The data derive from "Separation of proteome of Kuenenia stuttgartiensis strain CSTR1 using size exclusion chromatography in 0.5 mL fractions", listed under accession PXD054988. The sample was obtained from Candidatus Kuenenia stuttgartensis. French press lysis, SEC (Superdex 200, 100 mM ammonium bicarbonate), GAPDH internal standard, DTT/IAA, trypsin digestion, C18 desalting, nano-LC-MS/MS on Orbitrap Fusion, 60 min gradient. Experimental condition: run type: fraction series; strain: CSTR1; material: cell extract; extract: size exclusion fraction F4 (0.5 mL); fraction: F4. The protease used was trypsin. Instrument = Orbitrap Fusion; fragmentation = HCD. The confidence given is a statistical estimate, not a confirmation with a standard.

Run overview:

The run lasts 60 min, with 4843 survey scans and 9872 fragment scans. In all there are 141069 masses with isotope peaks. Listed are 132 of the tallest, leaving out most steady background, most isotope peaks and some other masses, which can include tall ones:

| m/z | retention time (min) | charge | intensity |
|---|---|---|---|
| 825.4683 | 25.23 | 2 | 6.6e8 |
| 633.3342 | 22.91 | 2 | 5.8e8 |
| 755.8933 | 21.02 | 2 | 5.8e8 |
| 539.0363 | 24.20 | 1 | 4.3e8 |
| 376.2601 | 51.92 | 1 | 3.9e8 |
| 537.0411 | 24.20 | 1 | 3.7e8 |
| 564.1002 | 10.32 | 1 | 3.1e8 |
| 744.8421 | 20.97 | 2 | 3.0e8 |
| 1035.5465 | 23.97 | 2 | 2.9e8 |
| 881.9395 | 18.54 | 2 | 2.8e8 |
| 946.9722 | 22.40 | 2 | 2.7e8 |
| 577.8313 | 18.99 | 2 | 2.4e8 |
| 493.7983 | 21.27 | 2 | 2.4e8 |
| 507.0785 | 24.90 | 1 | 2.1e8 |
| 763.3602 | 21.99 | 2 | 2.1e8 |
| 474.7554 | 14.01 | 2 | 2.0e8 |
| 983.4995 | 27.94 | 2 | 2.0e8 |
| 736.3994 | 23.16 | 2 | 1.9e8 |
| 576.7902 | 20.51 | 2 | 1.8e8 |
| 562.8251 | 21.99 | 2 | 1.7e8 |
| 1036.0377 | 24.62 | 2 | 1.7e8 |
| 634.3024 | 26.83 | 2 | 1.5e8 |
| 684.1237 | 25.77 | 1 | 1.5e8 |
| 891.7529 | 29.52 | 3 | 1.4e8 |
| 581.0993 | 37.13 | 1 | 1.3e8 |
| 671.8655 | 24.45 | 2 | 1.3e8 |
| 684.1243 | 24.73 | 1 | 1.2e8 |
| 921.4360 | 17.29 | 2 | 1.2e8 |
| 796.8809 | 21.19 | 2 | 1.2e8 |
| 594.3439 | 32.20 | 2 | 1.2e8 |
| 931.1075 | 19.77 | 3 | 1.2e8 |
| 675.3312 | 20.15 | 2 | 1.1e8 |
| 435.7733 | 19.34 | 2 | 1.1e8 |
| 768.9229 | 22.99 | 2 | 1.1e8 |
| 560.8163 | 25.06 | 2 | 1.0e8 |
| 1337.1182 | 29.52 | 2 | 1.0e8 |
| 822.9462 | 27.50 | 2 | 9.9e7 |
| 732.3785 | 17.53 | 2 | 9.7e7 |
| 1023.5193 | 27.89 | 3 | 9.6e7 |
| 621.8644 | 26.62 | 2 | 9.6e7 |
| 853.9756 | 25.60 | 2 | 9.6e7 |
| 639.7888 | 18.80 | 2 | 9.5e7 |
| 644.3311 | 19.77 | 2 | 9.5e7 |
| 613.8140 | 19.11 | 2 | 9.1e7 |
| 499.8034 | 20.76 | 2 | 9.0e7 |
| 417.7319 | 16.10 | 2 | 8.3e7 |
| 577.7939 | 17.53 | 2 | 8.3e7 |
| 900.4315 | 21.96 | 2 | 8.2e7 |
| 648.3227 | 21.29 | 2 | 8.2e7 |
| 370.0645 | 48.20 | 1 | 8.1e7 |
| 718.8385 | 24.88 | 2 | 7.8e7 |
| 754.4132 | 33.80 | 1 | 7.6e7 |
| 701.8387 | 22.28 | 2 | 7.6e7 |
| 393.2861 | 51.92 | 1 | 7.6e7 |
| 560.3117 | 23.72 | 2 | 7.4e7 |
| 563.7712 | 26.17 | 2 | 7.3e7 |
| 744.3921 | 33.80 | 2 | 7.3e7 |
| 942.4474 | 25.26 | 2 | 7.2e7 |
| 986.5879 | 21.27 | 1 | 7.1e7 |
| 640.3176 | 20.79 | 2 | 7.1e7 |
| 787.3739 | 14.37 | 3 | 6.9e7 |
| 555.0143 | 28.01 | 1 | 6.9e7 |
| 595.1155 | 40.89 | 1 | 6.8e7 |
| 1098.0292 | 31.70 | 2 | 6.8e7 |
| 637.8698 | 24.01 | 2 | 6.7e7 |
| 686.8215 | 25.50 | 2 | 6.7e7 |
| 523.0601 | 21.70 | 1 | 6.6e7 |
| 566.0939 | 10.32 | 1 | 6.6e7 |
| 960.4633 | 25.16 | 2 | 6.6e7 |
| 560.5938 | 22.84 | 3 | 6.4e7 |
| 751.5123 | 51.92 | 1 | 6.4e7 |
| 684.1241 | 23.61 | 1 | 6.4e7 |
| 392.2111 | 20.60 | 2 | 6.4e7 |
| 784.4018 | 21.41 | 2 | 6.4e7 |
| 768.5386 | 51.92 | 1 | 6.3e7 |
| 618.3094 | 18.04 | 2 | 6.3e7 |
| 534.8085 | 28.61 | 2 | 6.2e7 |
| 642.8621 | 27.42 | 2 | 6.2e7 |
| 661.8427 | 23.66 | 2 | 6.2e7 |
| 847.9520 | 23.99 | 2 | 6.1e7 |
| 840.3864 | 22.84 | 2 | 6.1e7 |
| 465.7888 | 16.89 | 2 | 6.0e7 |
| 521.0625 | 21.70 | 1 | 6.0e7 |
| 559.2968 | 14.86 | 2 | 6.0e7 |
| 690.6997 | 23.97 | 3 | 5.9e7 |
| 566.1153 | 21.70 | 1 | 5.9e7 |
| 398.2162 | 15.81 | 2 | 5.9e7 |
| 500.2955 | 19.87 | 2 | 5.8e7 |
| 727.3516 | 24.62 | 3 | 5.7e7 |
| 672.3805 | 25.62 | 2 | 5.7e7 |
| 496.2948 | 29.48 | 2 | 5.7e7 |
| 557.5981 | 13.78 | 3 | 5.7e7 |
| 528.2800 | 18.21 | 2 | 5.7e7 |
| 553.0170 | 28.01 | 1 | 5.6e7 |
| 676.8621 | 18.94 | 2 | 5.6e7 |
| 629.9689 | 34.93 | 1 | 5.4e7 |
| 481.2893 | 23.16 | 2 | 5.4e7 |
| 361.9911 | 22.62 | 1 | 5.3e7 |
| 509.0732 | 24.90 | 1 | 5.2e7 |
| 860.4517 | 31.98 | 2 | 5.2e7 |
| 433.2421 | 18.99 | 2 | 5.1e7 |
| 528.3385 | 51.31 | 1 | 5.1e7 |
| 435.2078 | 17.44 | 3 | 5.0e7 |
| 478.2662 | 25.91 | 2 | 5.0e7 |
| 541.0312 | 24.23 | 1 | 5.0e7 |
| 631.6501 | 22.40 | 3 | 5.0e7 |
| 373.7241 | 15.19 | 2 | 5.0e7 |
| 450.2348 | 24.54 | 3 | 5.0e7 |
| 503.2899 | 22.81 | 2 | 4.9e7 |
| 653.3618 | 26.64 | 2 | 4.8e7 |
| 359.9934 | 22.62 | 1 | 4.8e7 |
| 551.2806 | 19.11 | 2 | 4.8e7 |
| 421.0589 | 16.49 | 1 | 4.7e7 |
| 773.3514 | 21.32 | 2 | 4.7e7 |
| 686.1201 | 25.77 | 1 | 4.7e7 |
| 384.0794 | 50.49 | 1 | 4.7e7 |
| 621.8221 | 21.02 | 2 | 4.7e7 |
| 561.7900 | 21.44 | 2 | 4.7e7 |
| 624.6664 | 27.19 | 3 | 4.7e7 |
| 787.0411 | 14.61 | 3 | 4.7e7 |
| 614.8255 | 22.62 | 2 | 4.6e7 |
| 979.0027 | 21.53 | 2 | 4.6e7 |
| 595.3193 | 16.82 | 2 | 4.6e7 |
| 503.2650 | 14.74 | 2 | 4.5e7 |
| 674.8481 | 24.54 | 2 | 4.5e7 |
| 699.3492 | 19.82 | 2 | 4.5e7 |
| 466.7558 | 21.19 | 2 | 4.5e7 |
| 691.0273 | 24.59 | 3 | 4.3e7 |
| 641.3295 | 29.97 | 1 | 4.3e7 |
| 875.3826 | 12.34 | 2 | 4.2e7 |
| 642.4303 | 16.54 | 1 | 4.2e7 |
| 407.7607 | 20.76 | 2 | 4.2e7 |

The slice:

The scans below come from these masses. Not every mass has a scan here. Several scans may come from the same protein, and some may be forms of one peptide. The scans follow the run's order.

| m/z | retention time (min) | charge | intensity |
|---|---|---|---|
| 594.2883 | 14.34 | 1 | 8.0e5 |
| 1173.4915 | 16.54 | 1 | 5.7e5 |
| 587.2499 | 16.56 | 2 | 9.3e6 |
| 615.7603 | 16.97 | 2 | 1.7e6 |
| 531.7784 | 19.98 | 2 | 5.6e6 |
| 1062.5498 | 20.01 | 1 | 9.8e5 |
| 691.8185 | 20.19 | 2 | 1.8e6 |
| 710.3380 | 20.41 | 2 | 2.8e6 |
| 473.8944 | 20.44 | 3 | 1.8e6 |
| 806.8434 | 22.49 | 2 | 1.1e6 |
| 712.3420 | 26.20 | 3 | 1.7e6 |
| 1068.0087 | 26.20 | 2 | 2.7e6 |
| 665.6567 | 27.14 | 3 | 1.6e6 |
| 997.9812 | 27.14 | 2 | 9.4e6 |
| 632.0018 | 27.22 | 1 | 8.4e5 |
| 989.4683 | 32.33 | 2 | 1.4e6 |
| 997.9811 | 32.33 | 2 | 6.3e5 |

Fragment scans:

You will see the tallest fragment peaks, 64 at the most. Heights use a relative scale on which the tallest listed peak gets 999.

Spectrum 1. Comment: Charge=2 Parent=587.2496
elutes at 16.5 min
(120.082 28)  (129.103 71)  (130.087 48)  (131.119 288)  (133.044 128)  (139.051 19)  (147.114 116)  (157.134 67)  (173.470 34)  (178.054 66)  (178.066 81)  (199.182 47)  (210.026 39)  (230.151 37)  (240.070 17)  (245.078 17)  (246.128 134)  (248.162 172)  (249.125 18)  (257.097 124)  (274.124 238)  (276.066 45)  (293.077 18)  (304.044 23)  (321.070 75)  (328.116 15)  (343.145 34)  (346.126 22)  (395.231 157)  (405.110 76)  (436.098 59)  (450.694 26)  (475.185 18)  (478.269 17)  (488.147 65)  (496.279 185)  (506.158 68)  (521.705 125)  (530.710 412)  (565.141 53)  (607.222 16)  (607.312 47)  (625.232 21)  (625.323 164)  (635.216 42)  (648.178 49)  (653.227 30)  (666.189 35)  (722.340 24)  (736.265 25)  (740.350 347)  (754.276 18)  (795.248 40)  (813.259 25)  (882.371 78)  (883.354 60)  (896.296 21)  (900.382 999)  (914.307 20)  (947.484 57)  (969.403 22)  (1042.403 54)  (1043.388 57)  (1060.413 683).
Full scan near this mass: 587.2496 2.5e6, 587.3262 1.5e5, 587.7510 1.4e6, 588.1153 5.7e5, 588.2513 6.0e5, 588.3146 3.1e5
What each peak is:
- 147.114: y1
- 248.162: y2
- 395.231: y3
- 496.279: y4
- 625.323: y5
- 740.350: y6
- 900.382: y7
- 450.694: y7++
- 1060.413: y8
- 530.710: y8++
- 274.124: b2
- 129.103: y1-H2O
- 130.087: y1-NH3
- 230.151: y2-H2O
- 478.269: y4-H2O
- 607.312: y5-H2O
- 722.340: y6-H2O
- 882.371: y7-H2O
- 883.354: y7-NH3
- 1042.403: y8-H2O
- 1043.388: y8-NH3
- 521.705: y8-H2O++
- 246.128: a2
- 245.078: int(DE)
- 249.125: int(TF)
- 276.066: int(C[Carbamidomethyl]D)
- 293.077: int(C[Carbamidomethyl]C[Carbamidomethyl]-CO)
- 321.070: int(C[Carbamidomethyl]C[Carbamidomethyl])
- 328.116: int(DET-H2O)
- 346.126: int(DET)
- 405.110: int(C[Carbamidomethyl]DE)
- 436.098: int(C[Carbamidomethyl]C[Carbamidomethyl]D)
- 506.158: int(C[Carbamidomethyl]DET)
- 565.141: int(C[Carbamidomethyl]C[Carbamidomethyl]DE)
- 120.082: F immonium
- 133.044: C(cam) immonium
Candidates, best first:
1. IC[Carbamidomethyl]C[Carbamidomethyl]DETFTK, probability 99%

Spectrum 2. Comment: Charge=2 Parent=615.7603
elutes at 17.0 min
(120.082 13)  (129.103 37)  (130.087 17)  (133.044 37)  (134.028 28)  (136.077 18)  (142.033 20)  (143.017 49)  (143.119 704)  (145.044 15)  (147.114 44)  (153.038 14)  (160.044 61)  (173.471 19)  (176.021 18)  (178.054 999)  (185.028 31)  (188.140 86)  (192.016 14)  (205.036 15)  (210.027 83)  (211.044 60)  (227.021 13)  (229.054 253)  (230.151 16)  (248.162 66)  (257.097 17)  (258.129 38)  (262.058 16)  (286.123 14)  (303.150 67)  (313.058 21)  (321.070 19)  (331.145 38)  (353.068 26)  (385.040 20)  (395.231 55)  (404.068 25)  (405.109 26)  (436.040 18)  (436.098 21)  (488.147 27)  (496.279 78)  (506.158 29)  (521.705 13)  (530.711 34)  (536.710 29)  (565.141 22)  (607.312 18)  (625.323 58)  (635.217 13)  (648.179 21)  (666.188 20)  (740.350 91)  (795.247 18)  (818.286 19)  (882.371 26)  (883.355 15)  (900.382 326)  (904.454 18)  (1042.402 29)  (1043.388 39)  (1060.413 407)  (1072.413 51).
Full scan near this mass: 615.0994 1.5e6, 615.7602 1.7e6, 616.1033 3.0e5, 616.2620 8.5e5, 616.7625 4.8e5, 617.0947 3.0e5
Compared with scan 1, this peptide measures about 57.02 Da heavier. The peaks in common include that scan's y2, y3, y4, y5, y6, y7, y8 and y8++. Moved by the same mass: scan 1's b2 to 331.145.
What each peak is:
- 147.114: y1
- 248.162: y2
- 395.231: y3
- 496.279: y4
- 625.323: y5
- 740.350: y6
- 900.382: y7
- 1060.413: y8
- 530.711: y8++
- 331.145: b2
- 129.103: y1-H2O
- 130.087: y1-NH3
- 230.151: y2-H2O
- 607.312: y5-H2O
- 882.371: y7-H2O
- 883.355: y7-NH3
- 1042.402: y8-H2O
- 1043.388: y8-NH3
- 521.705: y8-H2O++
- 818.286: b6-H2O
- 143.119: a1
- 303.150: a2
- 321.070: int(C[Carbamidomethyl]C[Carbamidomethyl])
- 405.109: int(C[Carbamidomethyl]DE)
- 436.098: int(C[Carbamidomethyl]C[Carbamidomethyl]D)
- 506.158: int(C[Carbamidomethyl]DET)
- 565.141: int(C[Carbamidomethyl]C[Carbamidomethyl]DE)
- 120.082: F immonium
- 133.044: C(cam) immonium
Candidates, best first:
1. [Carbamidomethyl]-IC[Carbamidomethyl]C[Carbamidomethyl]DETFTK, probability 80%

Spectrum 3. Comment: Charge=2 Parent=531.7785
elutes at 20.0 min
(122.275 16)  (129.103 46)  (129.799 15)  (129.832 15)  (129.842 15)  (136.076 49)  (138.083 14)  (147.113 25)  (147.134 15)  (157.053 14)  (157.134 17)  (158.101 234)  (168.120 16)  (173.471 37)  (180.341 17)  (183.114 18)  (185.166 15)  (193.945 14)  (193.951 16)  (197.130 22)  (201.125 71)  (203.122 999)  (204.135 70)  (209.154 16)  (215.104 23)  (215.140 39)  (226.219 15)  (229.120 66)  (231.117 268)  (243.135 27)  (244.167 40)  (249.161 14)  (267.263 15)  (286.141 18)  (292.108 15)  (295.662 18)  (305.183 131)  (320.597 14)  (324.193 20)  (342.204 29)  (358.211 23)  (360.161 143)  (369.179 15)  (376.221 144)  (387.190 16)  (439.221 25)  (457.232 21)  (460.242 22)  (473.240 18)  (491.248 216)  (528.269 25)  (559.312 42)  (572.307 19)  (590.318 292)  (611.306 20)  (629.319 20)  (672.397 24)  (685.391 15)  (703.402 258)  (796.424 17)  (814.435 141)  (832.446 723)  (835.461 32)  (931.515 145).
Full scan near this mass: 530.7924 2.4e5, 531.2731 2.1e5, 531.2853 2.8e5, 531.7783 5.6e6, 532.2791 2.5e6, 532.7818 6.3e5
What each peak is:
- 147.113: y1
- 204.135: y2
- 305.183: y3
- 376.221: y4
- 491.248: y5
- 590.318: y6
- 295.662: y6++
- 703.402: y7
- 832.446: y8
- 931.515: y9
- 231.117: b2
- 360.161: b3
- 473.240: b4
- 129.103: y1-H2O
- 358.211: y4-H2O
- 685.391: y7-H2O
- 814.435: y8-H2O
- 203.122: a2
- 201.125: int(VE-CO)
- 215.104: int(VD)
- 215.140: int(EI-CO)
- 229.120: int(VE)
- 243.135: int(EI)
- 286.141: int(VDA)
- 324.193: int(VEI-H2O)
- 342.204: int(VEI)
- 387.190: int(VDAT)
- 457.232: int(EIVD)
Candidates, best first:
1. MVEIVDATGK, probability 99%

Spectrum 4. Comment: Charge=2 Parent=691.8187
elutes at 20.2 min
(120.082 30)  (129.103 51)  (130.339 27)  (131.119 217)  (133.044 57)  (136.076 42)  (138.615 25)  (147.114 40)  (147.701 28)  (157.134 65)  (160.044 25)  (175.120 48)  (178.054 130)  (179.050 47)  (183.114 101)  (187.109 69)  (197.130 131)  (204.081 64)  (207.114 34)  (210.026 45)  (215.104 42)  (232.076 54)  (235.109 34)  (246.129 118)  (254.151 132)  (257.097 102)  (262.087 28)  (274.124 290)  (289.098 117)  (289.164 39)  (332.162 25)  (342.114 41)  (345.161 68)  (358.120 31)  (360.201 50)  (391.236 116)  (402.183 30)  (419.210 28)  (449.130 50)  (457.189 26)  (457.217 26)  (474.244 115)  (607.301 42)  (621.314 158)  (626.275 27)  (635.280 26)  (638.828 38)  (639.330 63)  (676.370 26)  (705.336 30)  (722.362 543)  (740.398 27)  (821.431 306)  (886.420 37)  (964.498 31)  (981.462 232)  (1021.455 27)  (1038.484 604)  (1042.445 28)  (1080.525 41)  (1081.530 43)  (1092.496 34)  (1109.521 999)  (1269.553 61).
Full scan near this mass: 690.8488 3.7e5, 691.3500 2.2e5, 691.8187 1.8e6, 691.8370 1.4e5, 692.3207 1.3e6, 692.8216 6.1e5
What each peak is:
- 175.120: y1
- 289.164: y2
- 360.201: y3
- 474.244: y4
- 621.314: y5
- 722.362: y6
- 821.431: y7
- 981.462: y8
- 1038.484: y9
- 1109.521: y10
- 1269.553: y11
- 635.280: y11++
- 274.124: b2
- 345.161: b3
- 402.183: b4
- 457.217: y4-NH3
- 705.336: y6-NH3
- 1021.455: y9-NH3
- 1092.496: y10-NH3
- 626.275: y11-H2O++
- 246.129: a2
- 204.081: int(C[Carbamidomethyl]A-CO)
- 232.076: int(C[Carbamidomethyl]A)
- 289.098: int(C[Carbamidomethyl]AG)
- 449.130: int(C[Carbamidomethyl]AGC[Carbamidomethyl])
- 120.082: F immonium
- 133.044: C(cam) immonium
Candidates, best first:
1. LC[Carbamidomethyl]AGC[Carbamidomethyl]VTFNANR, probability 99%

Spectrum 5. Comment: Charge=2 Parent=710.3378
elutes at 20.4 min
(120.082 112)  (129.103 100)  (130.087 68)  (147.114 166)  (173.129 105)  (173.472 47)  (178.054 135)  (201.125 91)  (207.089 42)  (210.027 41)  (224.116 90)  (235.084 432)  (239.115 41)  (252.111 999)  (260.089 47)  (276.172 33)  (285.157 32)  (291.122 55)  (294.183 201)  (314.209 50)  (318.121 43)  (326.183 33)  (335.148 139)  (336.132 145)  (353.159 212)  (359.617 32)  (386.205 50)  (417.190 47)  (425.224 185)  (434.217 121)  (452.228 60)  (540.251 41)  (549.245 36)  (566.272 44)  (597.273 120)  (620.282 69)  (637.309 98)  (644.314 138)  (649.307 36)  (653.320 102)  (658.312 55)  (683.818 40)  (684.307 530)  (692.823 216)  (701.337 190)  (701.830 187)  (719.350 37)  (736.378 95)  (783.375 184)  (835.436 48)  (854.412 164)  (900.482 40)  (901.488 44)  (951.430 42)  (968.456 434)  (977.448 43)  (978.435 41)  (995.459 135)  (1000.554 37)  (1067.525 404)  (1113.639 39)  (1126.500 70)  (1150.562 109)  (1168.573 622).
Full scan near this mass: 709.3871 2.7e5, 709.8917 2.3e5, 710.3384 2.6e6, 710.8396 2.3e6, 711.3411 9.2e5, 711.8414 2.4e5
What each peak is:
- 147.114: y1
- 294.183: y2
- 425.224: y3
- 540.251: y4
- 597.273: y5
- 684.307: y6
- 783.375: y7
- 854.412: y8
- 968.456: y9
- 1067.525: y10
- 1168.573: y11
- 653.320: y12++
- 252.111: b2
- 353.159: b3
- 452.228: b4
- 566.272: b5
- 637.309: b6
- 736.378: b7
- 995.459: b10
- 1126.500: b11
- 129.103: y1-H2O
- 130.087: y1-NH3
- 276.172: y2-H2O
- 951.430: y9-NH3
- 1150.562: y11-H2O
- 644.314: y12-H2O++
- 235.084: b2-NH3
- 335.148: b3-H2O
- 336.132: b3-NH3
- 434.217: b4-H2O
- 549.245: b5-NH3
- 620.282: b6-NH3
- 719.350: b7-NH3
- 977.448: b10-H2O
- 978.435: b10-NH3
- 224.116: a2
- 701.337: precursor-H2O++
- 701.830: precursor-NH3++
- 173.129: int(TV-CO)
- 201.125: int(TV)
- 239.115: int(HT)
- 260.089: int(SGD)
- 285.157: int(VNA)
- 386.205: int(TVNA)
- 120.082: F immonium
Candidates, best first:
1. NHTVNAVSGDMFK, probability 99%

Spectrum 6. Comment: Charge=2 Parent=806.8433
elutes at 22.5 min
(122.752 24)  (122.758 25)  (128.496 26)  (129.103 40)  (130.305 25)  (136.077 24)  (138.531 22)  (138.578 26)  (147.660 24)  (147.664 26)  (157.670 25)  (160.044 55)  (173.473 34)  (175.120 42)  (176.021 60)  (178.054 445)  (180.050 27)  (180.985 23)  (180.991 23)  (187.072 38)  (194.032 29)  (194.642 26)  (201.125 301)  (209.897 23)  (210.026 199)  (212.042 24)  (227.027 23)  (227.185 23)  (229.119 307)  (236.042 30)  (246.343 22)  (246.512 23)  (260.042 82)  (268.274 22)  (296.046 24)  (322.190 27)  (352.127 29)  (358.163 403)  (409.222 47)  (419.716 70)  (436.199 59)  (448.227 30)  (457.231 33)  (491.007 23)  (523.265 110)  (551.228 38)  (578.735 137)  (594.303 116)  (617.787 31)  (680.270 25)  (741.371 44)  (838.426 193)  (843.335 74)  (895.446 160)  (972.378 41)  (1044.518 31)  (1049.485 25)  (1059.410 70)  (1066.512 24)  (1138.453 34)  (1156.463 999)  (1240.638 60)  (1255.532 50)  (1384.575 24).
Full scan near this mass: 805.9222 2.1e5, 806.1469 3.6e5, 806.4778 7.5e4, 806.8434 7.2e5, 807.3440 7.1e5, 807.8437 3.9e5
What each peak is:
- 175.120: y1
- 436.199: y3
- 551.228: y4
- 680.270: y5
- 843.335: y6
- 972.378: y7
- 1059.410: y8
- 1156.463: y9
- 578.735: y9++
- 1255.532: y10
- 1384.575: y11
- 229.119: b2
- 358.163: b3
- 457.231: b4
- 1138.453: y9-H2O
- 201.125: a2
- 136.077: Y immonium
Candidates, best first:
1. DIEVPSEYEDTC[Carbamidomethyl]R, probability 99%

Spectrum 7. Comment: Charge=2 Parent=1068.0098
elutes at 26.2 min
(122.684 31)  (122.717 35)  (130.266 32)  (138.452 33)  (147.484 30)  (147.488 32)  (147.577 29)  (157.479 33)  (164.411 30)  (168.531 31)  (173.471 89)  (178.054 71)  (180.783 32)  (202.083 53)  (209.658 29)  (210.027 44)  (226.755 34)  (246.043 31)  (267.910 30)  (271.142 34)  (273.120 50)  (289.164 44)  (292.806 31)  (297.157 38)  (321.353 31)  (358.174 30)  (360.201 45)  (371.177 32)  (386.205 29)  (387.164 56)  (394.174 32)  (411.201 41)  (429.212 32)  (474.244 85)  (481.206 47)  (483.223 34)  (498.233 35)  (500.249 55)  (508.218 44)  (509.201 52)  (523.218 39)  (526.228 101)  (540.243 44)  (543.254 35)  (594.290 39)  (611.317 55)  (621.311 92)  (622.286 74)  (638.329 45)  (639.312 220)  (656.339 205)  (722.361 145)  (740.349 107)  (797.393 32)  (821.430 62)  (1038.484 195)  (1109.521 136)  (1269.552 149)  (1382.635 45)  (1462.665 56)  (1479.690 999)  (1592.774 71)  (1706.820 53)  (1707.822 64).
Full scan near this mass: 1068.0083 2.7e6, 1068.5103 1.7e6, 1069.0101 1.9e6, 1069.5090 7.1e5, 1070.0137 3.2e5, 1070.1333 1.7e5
Against scan 4, the neutral mass is about 752.38 Da heavier. The peaks in common include that scan's y3, y4, y5, y6, y7, y9, y10 and y11.
What each peak is:
- 289.164: y2
- 360.201: y3
- 474.244: y4
- 621.311: y5
- 722.361: y6
- 821.430: y7
- 1038.484: y9
- 1109.521: y10
- 1269.552: y11
- 1382.635: y12
- 1479.690: y13
- 740.349: y13++
- 1592.774: y14
- 1706.820: y15
- 271.142: b3
- 358.174: b4
- 429.212: b5
- 543.254: b6
- 656.339: b7
- 1462.665: y13-NH3
- 411.201: b5-H2O
- 526.228: b6-NH3
- 638.329: b7-H2O
- 639.312: b7-NH3
- 202.083: int(NS)
- 273.120: int(NSA)
- 371.177: int(PLC[Carbamidomethyl])
- 386.205: int(SANL)
- 387.164: int(NSAN)
- 1707.822: y15 iso1
Candidates, best first:
1. GVNSANLPLC[Carbamidomethyl]AGC[Carbamidomethyl]VTFNANR, probability 99%

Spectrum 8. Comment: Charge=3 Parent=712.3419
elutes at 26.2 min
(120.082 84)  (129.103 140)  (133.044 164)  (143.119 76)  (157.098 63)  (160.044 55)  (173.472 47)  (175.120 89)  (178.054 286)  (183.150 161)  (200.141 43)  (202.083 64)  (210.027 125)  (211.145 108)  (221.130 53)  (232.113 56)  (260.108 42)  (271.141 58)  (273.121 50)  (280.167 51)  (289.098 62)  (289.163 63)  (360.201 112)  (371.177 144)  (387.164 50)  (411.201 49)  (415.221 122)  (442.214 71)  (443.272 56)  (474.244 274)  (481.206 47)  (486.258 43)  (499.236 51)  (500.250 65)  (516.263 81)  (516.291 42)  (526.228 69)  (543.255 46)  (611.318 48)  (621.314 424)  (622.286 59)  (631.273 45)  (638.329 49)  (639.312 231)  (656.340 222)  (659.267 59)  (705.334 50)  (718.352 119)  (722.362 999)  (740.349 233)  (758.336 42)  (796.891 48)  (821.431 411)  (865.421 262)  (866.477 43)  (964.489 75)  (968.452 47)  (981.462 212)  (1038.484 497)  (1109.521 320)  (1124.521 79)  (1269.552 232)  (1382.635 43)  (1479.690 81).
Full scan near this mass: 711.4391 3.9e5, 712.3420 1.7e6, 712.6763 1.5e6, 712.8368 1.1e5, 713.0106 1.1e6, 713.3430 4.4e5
Same neutral mass as scan 7, in a different charge state and at about the same time. Shared peaks include scan 7's y6, y7, y9, y10, y11, y12, y13 and y13++.
What each peak is:
- 175.120: y1
- 289.163: y2
- 360.201: y3
- 474.244: y4
- 621.314: y5
- 722.362: y6
- 821.431: y7
- 981.462: y8
- 1038.484: y9
- 1109.521: y10
- 1269.552: y11
- 1382.635: y12
- 1479.690: y13
- 740.349: y13++
- 796.891: y14++
- 157.098: b2
- 271.141: b3
- 543.255: b6
- 656.340: b7
- 866.477: b9
- 705.334: y6-NH3
- 411.201: b5-H2O
- 526.228: b6-NH3
- 638.329: b7-H2O
- 639.312: b7-NH3
- 129.103: a2
- 183.150: int(LP-CO)
- 202.083: int(NS)
- 211.145: int(LP)
- 232.113: int(C[Carbamidomethyl]V-CO)
- 260.108: int(C[Carbamidomethyl]V)
- 273.121: int(NSA)
- 289.098: int(C[Carbamidomethyl]AG)
- 371.177: int(PLC[Carbamidomethyl])
- 387.164: int(NSAN)
- 442.214: int(PLC[Carbamidomethyl]A)
- 499.236: int(PLC[Carbamidomethyl]AG)
- 659.267: int(PLC[Carbamidomethyl]AGC[Carbamidomethyl])
- 120.082: F immonium
- 133.044: C(cam) immonium
Candidates, best first:
1. GVNSANLPLC[Carbamidomethyl]AGC[Carbamidomethyl]VTFNANR, probability 99%

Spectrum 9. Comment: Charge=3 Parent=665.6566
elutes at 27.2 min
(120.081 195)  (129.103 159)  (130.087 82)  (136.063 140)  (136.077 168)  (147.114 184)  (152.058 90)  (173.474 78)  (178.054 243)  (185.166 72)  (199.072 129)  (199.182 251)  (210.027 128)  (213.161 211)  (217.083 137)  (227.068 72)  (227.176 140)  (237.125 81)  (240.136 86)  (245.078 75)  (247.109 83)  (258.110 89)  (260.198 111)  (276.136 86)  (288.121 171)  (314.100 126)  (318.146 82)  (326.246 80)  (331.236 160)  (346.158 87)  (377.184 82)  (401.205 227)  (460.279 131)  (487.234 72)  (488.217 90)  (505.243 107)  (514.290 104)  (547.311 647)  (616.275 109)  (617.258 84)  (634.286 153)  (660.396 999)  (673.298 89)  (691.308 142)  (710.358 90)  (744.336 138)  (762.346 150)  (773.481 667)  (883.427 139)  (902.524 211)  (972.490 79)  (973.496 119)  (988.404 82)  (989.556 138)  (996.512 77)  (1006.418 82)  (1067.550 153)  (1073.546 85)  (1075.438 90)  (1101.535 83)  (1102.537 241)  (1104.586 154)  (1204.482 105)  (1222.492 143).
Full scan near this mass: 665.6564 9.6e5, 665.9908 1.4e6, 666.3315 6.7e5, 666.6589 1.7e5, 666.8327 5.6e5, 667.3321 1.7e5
What each peak is:
- 147.114: y1
- 260.198: y2
- 331.236: y3
- 460.279: y4
- 547.311: y5
- 660.396: y6
- 773.481: y7
- 902.524: y8
- 989.556: y9
- 1104.586: y10
- 883.427: y16++
- 377.184: b3
- 505.243: b4
- 634.286: b5
- 691.308: b6
- 762.346: b7
- 1006.418: b9
- 1222.492: b11
- 129.103: y1-H2O
- 130.087: y1-NH3
- 487.234: b4-H2O
- 488.217: b4-NH3
- 616.275: b5-H2O
- 617.258: b5-NH3
- 673.298: b6-H2O
- 744.336: b7-H2O
- 988.404: b9-H2O
- 1075.438: b10-H2O
- 1204.482: b11-H2O
- 199.072: int(SE-H2O)
- 199.182: int(IL-CO)
- 217.083: int(SE)
- 227.068: int(ED-H2O)
- 227.176: int(IL)
- 245.078: int(ED)
- 258.110: int(QE)
- 276.136: int(FQ)
- 288.121: int(SEA)
- 401.205: int(LSEA)
- 120.081: F immonium
Candidates, best first:
1. QTFQEGAEDSEILSEAIK, probability 99%

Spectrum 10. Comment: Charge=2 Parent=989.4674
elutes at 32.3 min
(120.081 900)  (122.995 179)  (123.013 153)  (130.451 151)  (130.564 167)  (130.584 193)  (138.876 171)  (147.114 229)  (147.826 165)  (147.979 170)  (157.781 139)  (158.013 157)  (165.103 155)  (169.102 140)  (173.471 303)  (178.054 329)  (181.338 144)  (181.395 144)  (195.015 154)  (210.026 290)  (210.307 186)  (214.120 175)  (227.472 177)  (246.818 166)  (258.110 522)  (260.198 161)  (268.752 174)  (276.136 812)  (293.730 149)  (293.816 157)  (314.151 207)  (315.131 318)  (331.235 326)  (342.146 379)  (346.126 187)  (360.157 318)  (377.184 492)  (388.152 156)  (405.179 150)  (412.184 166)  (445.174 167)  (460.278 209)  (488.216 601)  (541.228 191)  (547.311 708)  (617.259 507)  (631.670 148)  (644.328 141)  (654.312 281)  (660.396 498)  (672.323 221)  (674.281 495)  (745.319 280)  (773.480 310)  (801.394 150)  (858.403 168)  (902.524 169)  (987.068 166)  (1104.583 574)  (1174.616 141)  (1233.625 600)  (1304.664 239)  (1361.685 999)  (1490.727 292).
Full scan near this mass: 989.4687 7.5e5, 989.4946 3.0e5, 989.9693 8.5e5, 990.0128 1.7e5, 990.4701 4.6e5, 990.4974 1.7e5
Compared with scan 9, the neutral mass is about 17.03 Da lighter. Shared peaks include scan 9's y2, y3, y4, y5, y6, y7, y8 and y10. Moved by the same mass: scan 9's b3 to 360.157, b4 to 488.216, b5 to 617.259, b6 to 674.281, b7 to 745.319.
What each peak is:
- 147.114: y1
- 260.198: y2
- 331.235: y3
- 460.278: y4
- 547.311: y5
- 660.396: y6
- 773.480: y7
- 902.524: y8
- 1104.583: y10
- 1233.625: y11
- 1304.664: y12
- 1361.685: y13
- 1490.727: y14
- 360.157: b3
- 488.216: b4
- 617.259: b5
- 674.281: b6
- 745.319: b7
- 644.328: y12-NH3++
- 342.146: b3-H2O
- 258.110: int(QE)
- 276.136: int(FQ)
- 315.131: int(QEG)
- 377.184: int(TFQ)
- 405.179: int(FQE)
- 120.081: F immonium
Candidates, best first:
1. [Gln->pyro-Glu]-QTFQEGAEDSEILSEAIK, probability 99%

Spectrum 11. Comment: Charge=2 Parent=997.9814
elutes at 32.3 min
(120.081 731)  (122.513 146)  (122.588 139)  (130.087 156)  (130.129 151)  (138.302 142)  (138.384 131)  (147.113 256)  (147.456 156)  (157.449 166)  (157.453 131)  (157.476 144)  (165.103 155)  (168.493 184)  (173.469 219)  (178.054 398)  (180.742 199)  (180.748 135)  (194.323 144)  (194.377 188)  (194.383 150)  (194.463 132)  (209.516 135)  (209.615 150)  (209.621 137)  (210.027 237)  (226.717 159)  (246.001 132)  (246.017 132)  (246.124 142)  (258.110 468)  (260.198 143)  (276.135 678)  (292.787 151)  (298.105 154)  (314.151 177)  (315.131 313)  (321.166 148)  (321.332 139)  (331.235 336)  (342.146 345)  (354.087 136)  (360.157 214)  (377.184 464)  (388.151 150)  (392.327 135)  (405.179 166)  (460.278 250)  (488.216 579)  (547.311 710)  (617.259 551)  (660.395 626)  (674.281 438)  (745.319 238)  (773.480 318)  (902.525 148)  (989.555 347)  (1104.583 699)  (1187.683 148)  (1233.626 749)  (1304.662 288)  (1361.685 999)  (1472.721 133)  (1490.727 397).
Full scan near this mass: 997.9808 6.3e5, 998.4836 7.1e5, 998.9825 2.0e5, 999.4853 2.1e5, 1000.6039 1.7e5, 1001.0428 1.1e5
The same neutral mass as scan 9, at another charge, but 5 min later. The peaks in common include that scan's y3, y4, y5, y6, y7, y8, y9 and y10.
What each peak is:
- 147.113: y1
- 260.198: y2
- 331.235: y3
- 460.278: y4
- 547.311: y5
- 660.395: y6
- 773.480: y7
- 902.525: y8
- 989.555: y9
- 1104.583: y10
- 1233.626: y11
- 1304.662: y12
- 1361.685: y13
- 1490.727: y14
- 377.184: b3
- 130.087: y1-NH3
- 1472.721: y14-H2O
- 360.157: b3-NH3
- 488.216: b4-NH3
- 617.259: b5-NH3
- 674.281: b6-NH3
- 745.319: b7-NH3
- 258.110: int(QE)
- 276.135: int(FQ)
- 315.131: int(QEG)
- 405.179: int(FQE)
- 120.081: F immonium
Candidates, best first:
1. QTFQEGAEDSEILSEAIK, probability 95%

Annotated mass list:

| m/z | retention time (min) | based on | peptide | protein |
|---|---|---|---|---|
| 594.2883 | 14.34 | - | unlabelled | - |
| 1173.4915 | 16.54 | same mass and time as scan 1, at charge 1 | IC[Carbamidomethyl]C[Carbamidomethyl]DETFTK | DevR family CRISPR-associated autoregulator (A0A6G7GU70) |
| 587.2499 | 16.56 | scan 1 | IC[Carbamidomethyl]C[Carbamidomethyl]DETFTK | DevR family CRISPR-associated autoregulator (A0A6G7GU70) |
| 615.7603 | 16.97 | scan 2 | [Carbamidomethyl]-IC[Carbamidomethyl]C[Carbamidomethyl]DETFTK (uncertain) | DevR family CRISPR-associated autoregulator (A0A6G7GU70), if the peptide is right |
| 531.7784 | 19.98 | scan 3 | MVEIVDATGK | DevR family CRISPR-associated autoregulator (A0A6G7GU70) |
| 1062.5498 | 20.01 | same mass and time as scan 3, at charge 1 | MVEIVDATGK | DevR family CRISPR-associated autoregulator (A0A6G7GU70) |
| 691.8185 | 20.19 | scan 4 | LC[Carbamidomethyl]AGC[Carbamidomethyl]VTFNANR | DevR family CRISPR-associated autoregulator (A0A6G7GU70) |
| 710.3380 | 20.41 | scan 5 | NHTVNAVSGDMFK | DevR family CRISPR-associated autoregulator (A0A6G7GU70) |
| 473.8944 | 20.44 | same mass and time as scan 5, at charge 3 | NHTVNAVSGDMFK | DevR family CRISPR-associated autoregulator (A0A6G7GU70) |
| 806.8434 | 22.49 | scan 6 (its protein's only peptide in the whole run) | DIEVPSEYEDTC[Carbamidomethyl]R | frd (rests on one peptide) |
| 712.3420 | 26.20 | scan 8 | GVNSANLPLC[Carbamidomethyl]AGC[Carbamidomethyl]VTFNANR | DevR family CRISPR-associated autoregulator (A0A6G7GU70) |
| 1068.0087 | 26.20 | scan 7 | GVNSANLPLC[Carbamidomethyl]AGC[Carbamidomethyl]VTFNANR | DevR family CRISPR-associated autoregulator (A0A6G7GU70) |
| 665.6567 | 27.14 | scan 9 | QTFQEGAEDSEILSEAIK | DevR family CRISPR-associated autoregulator (A0A6G7GU70) |
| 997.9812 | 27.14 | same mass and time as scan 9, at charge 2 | QTFQEGAEDSEILSEAIK | DevR family CRISPR-associated autoregulator (A0A6G7GU70) |
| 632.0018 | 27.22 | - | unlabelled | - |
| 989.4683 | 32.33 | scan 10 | [Gln->pyro-Glu]-QTFQEGAEDSEILSEAIK | DevR family CRISPR-associated autoregulator (A0A6G7GU70) |
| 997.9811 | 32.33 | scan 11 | QTFQEGAEDSEILSEAIK | DevR family CRISPR-associated autoregulator (A0A6G7GU70) |

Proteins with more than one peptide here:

- Scans 1, 3, 4, 5, 7, 8, 9, 10 and 11: 6 peptides of DevR family CRISPR-associated autoregulator (KsCSTR_33780, A0A6G7GU70, Kuenenia stuttgartiensis). These scans cover residues 33-55 and 68-114 of its 323 residues. Scan 2 may belong here too.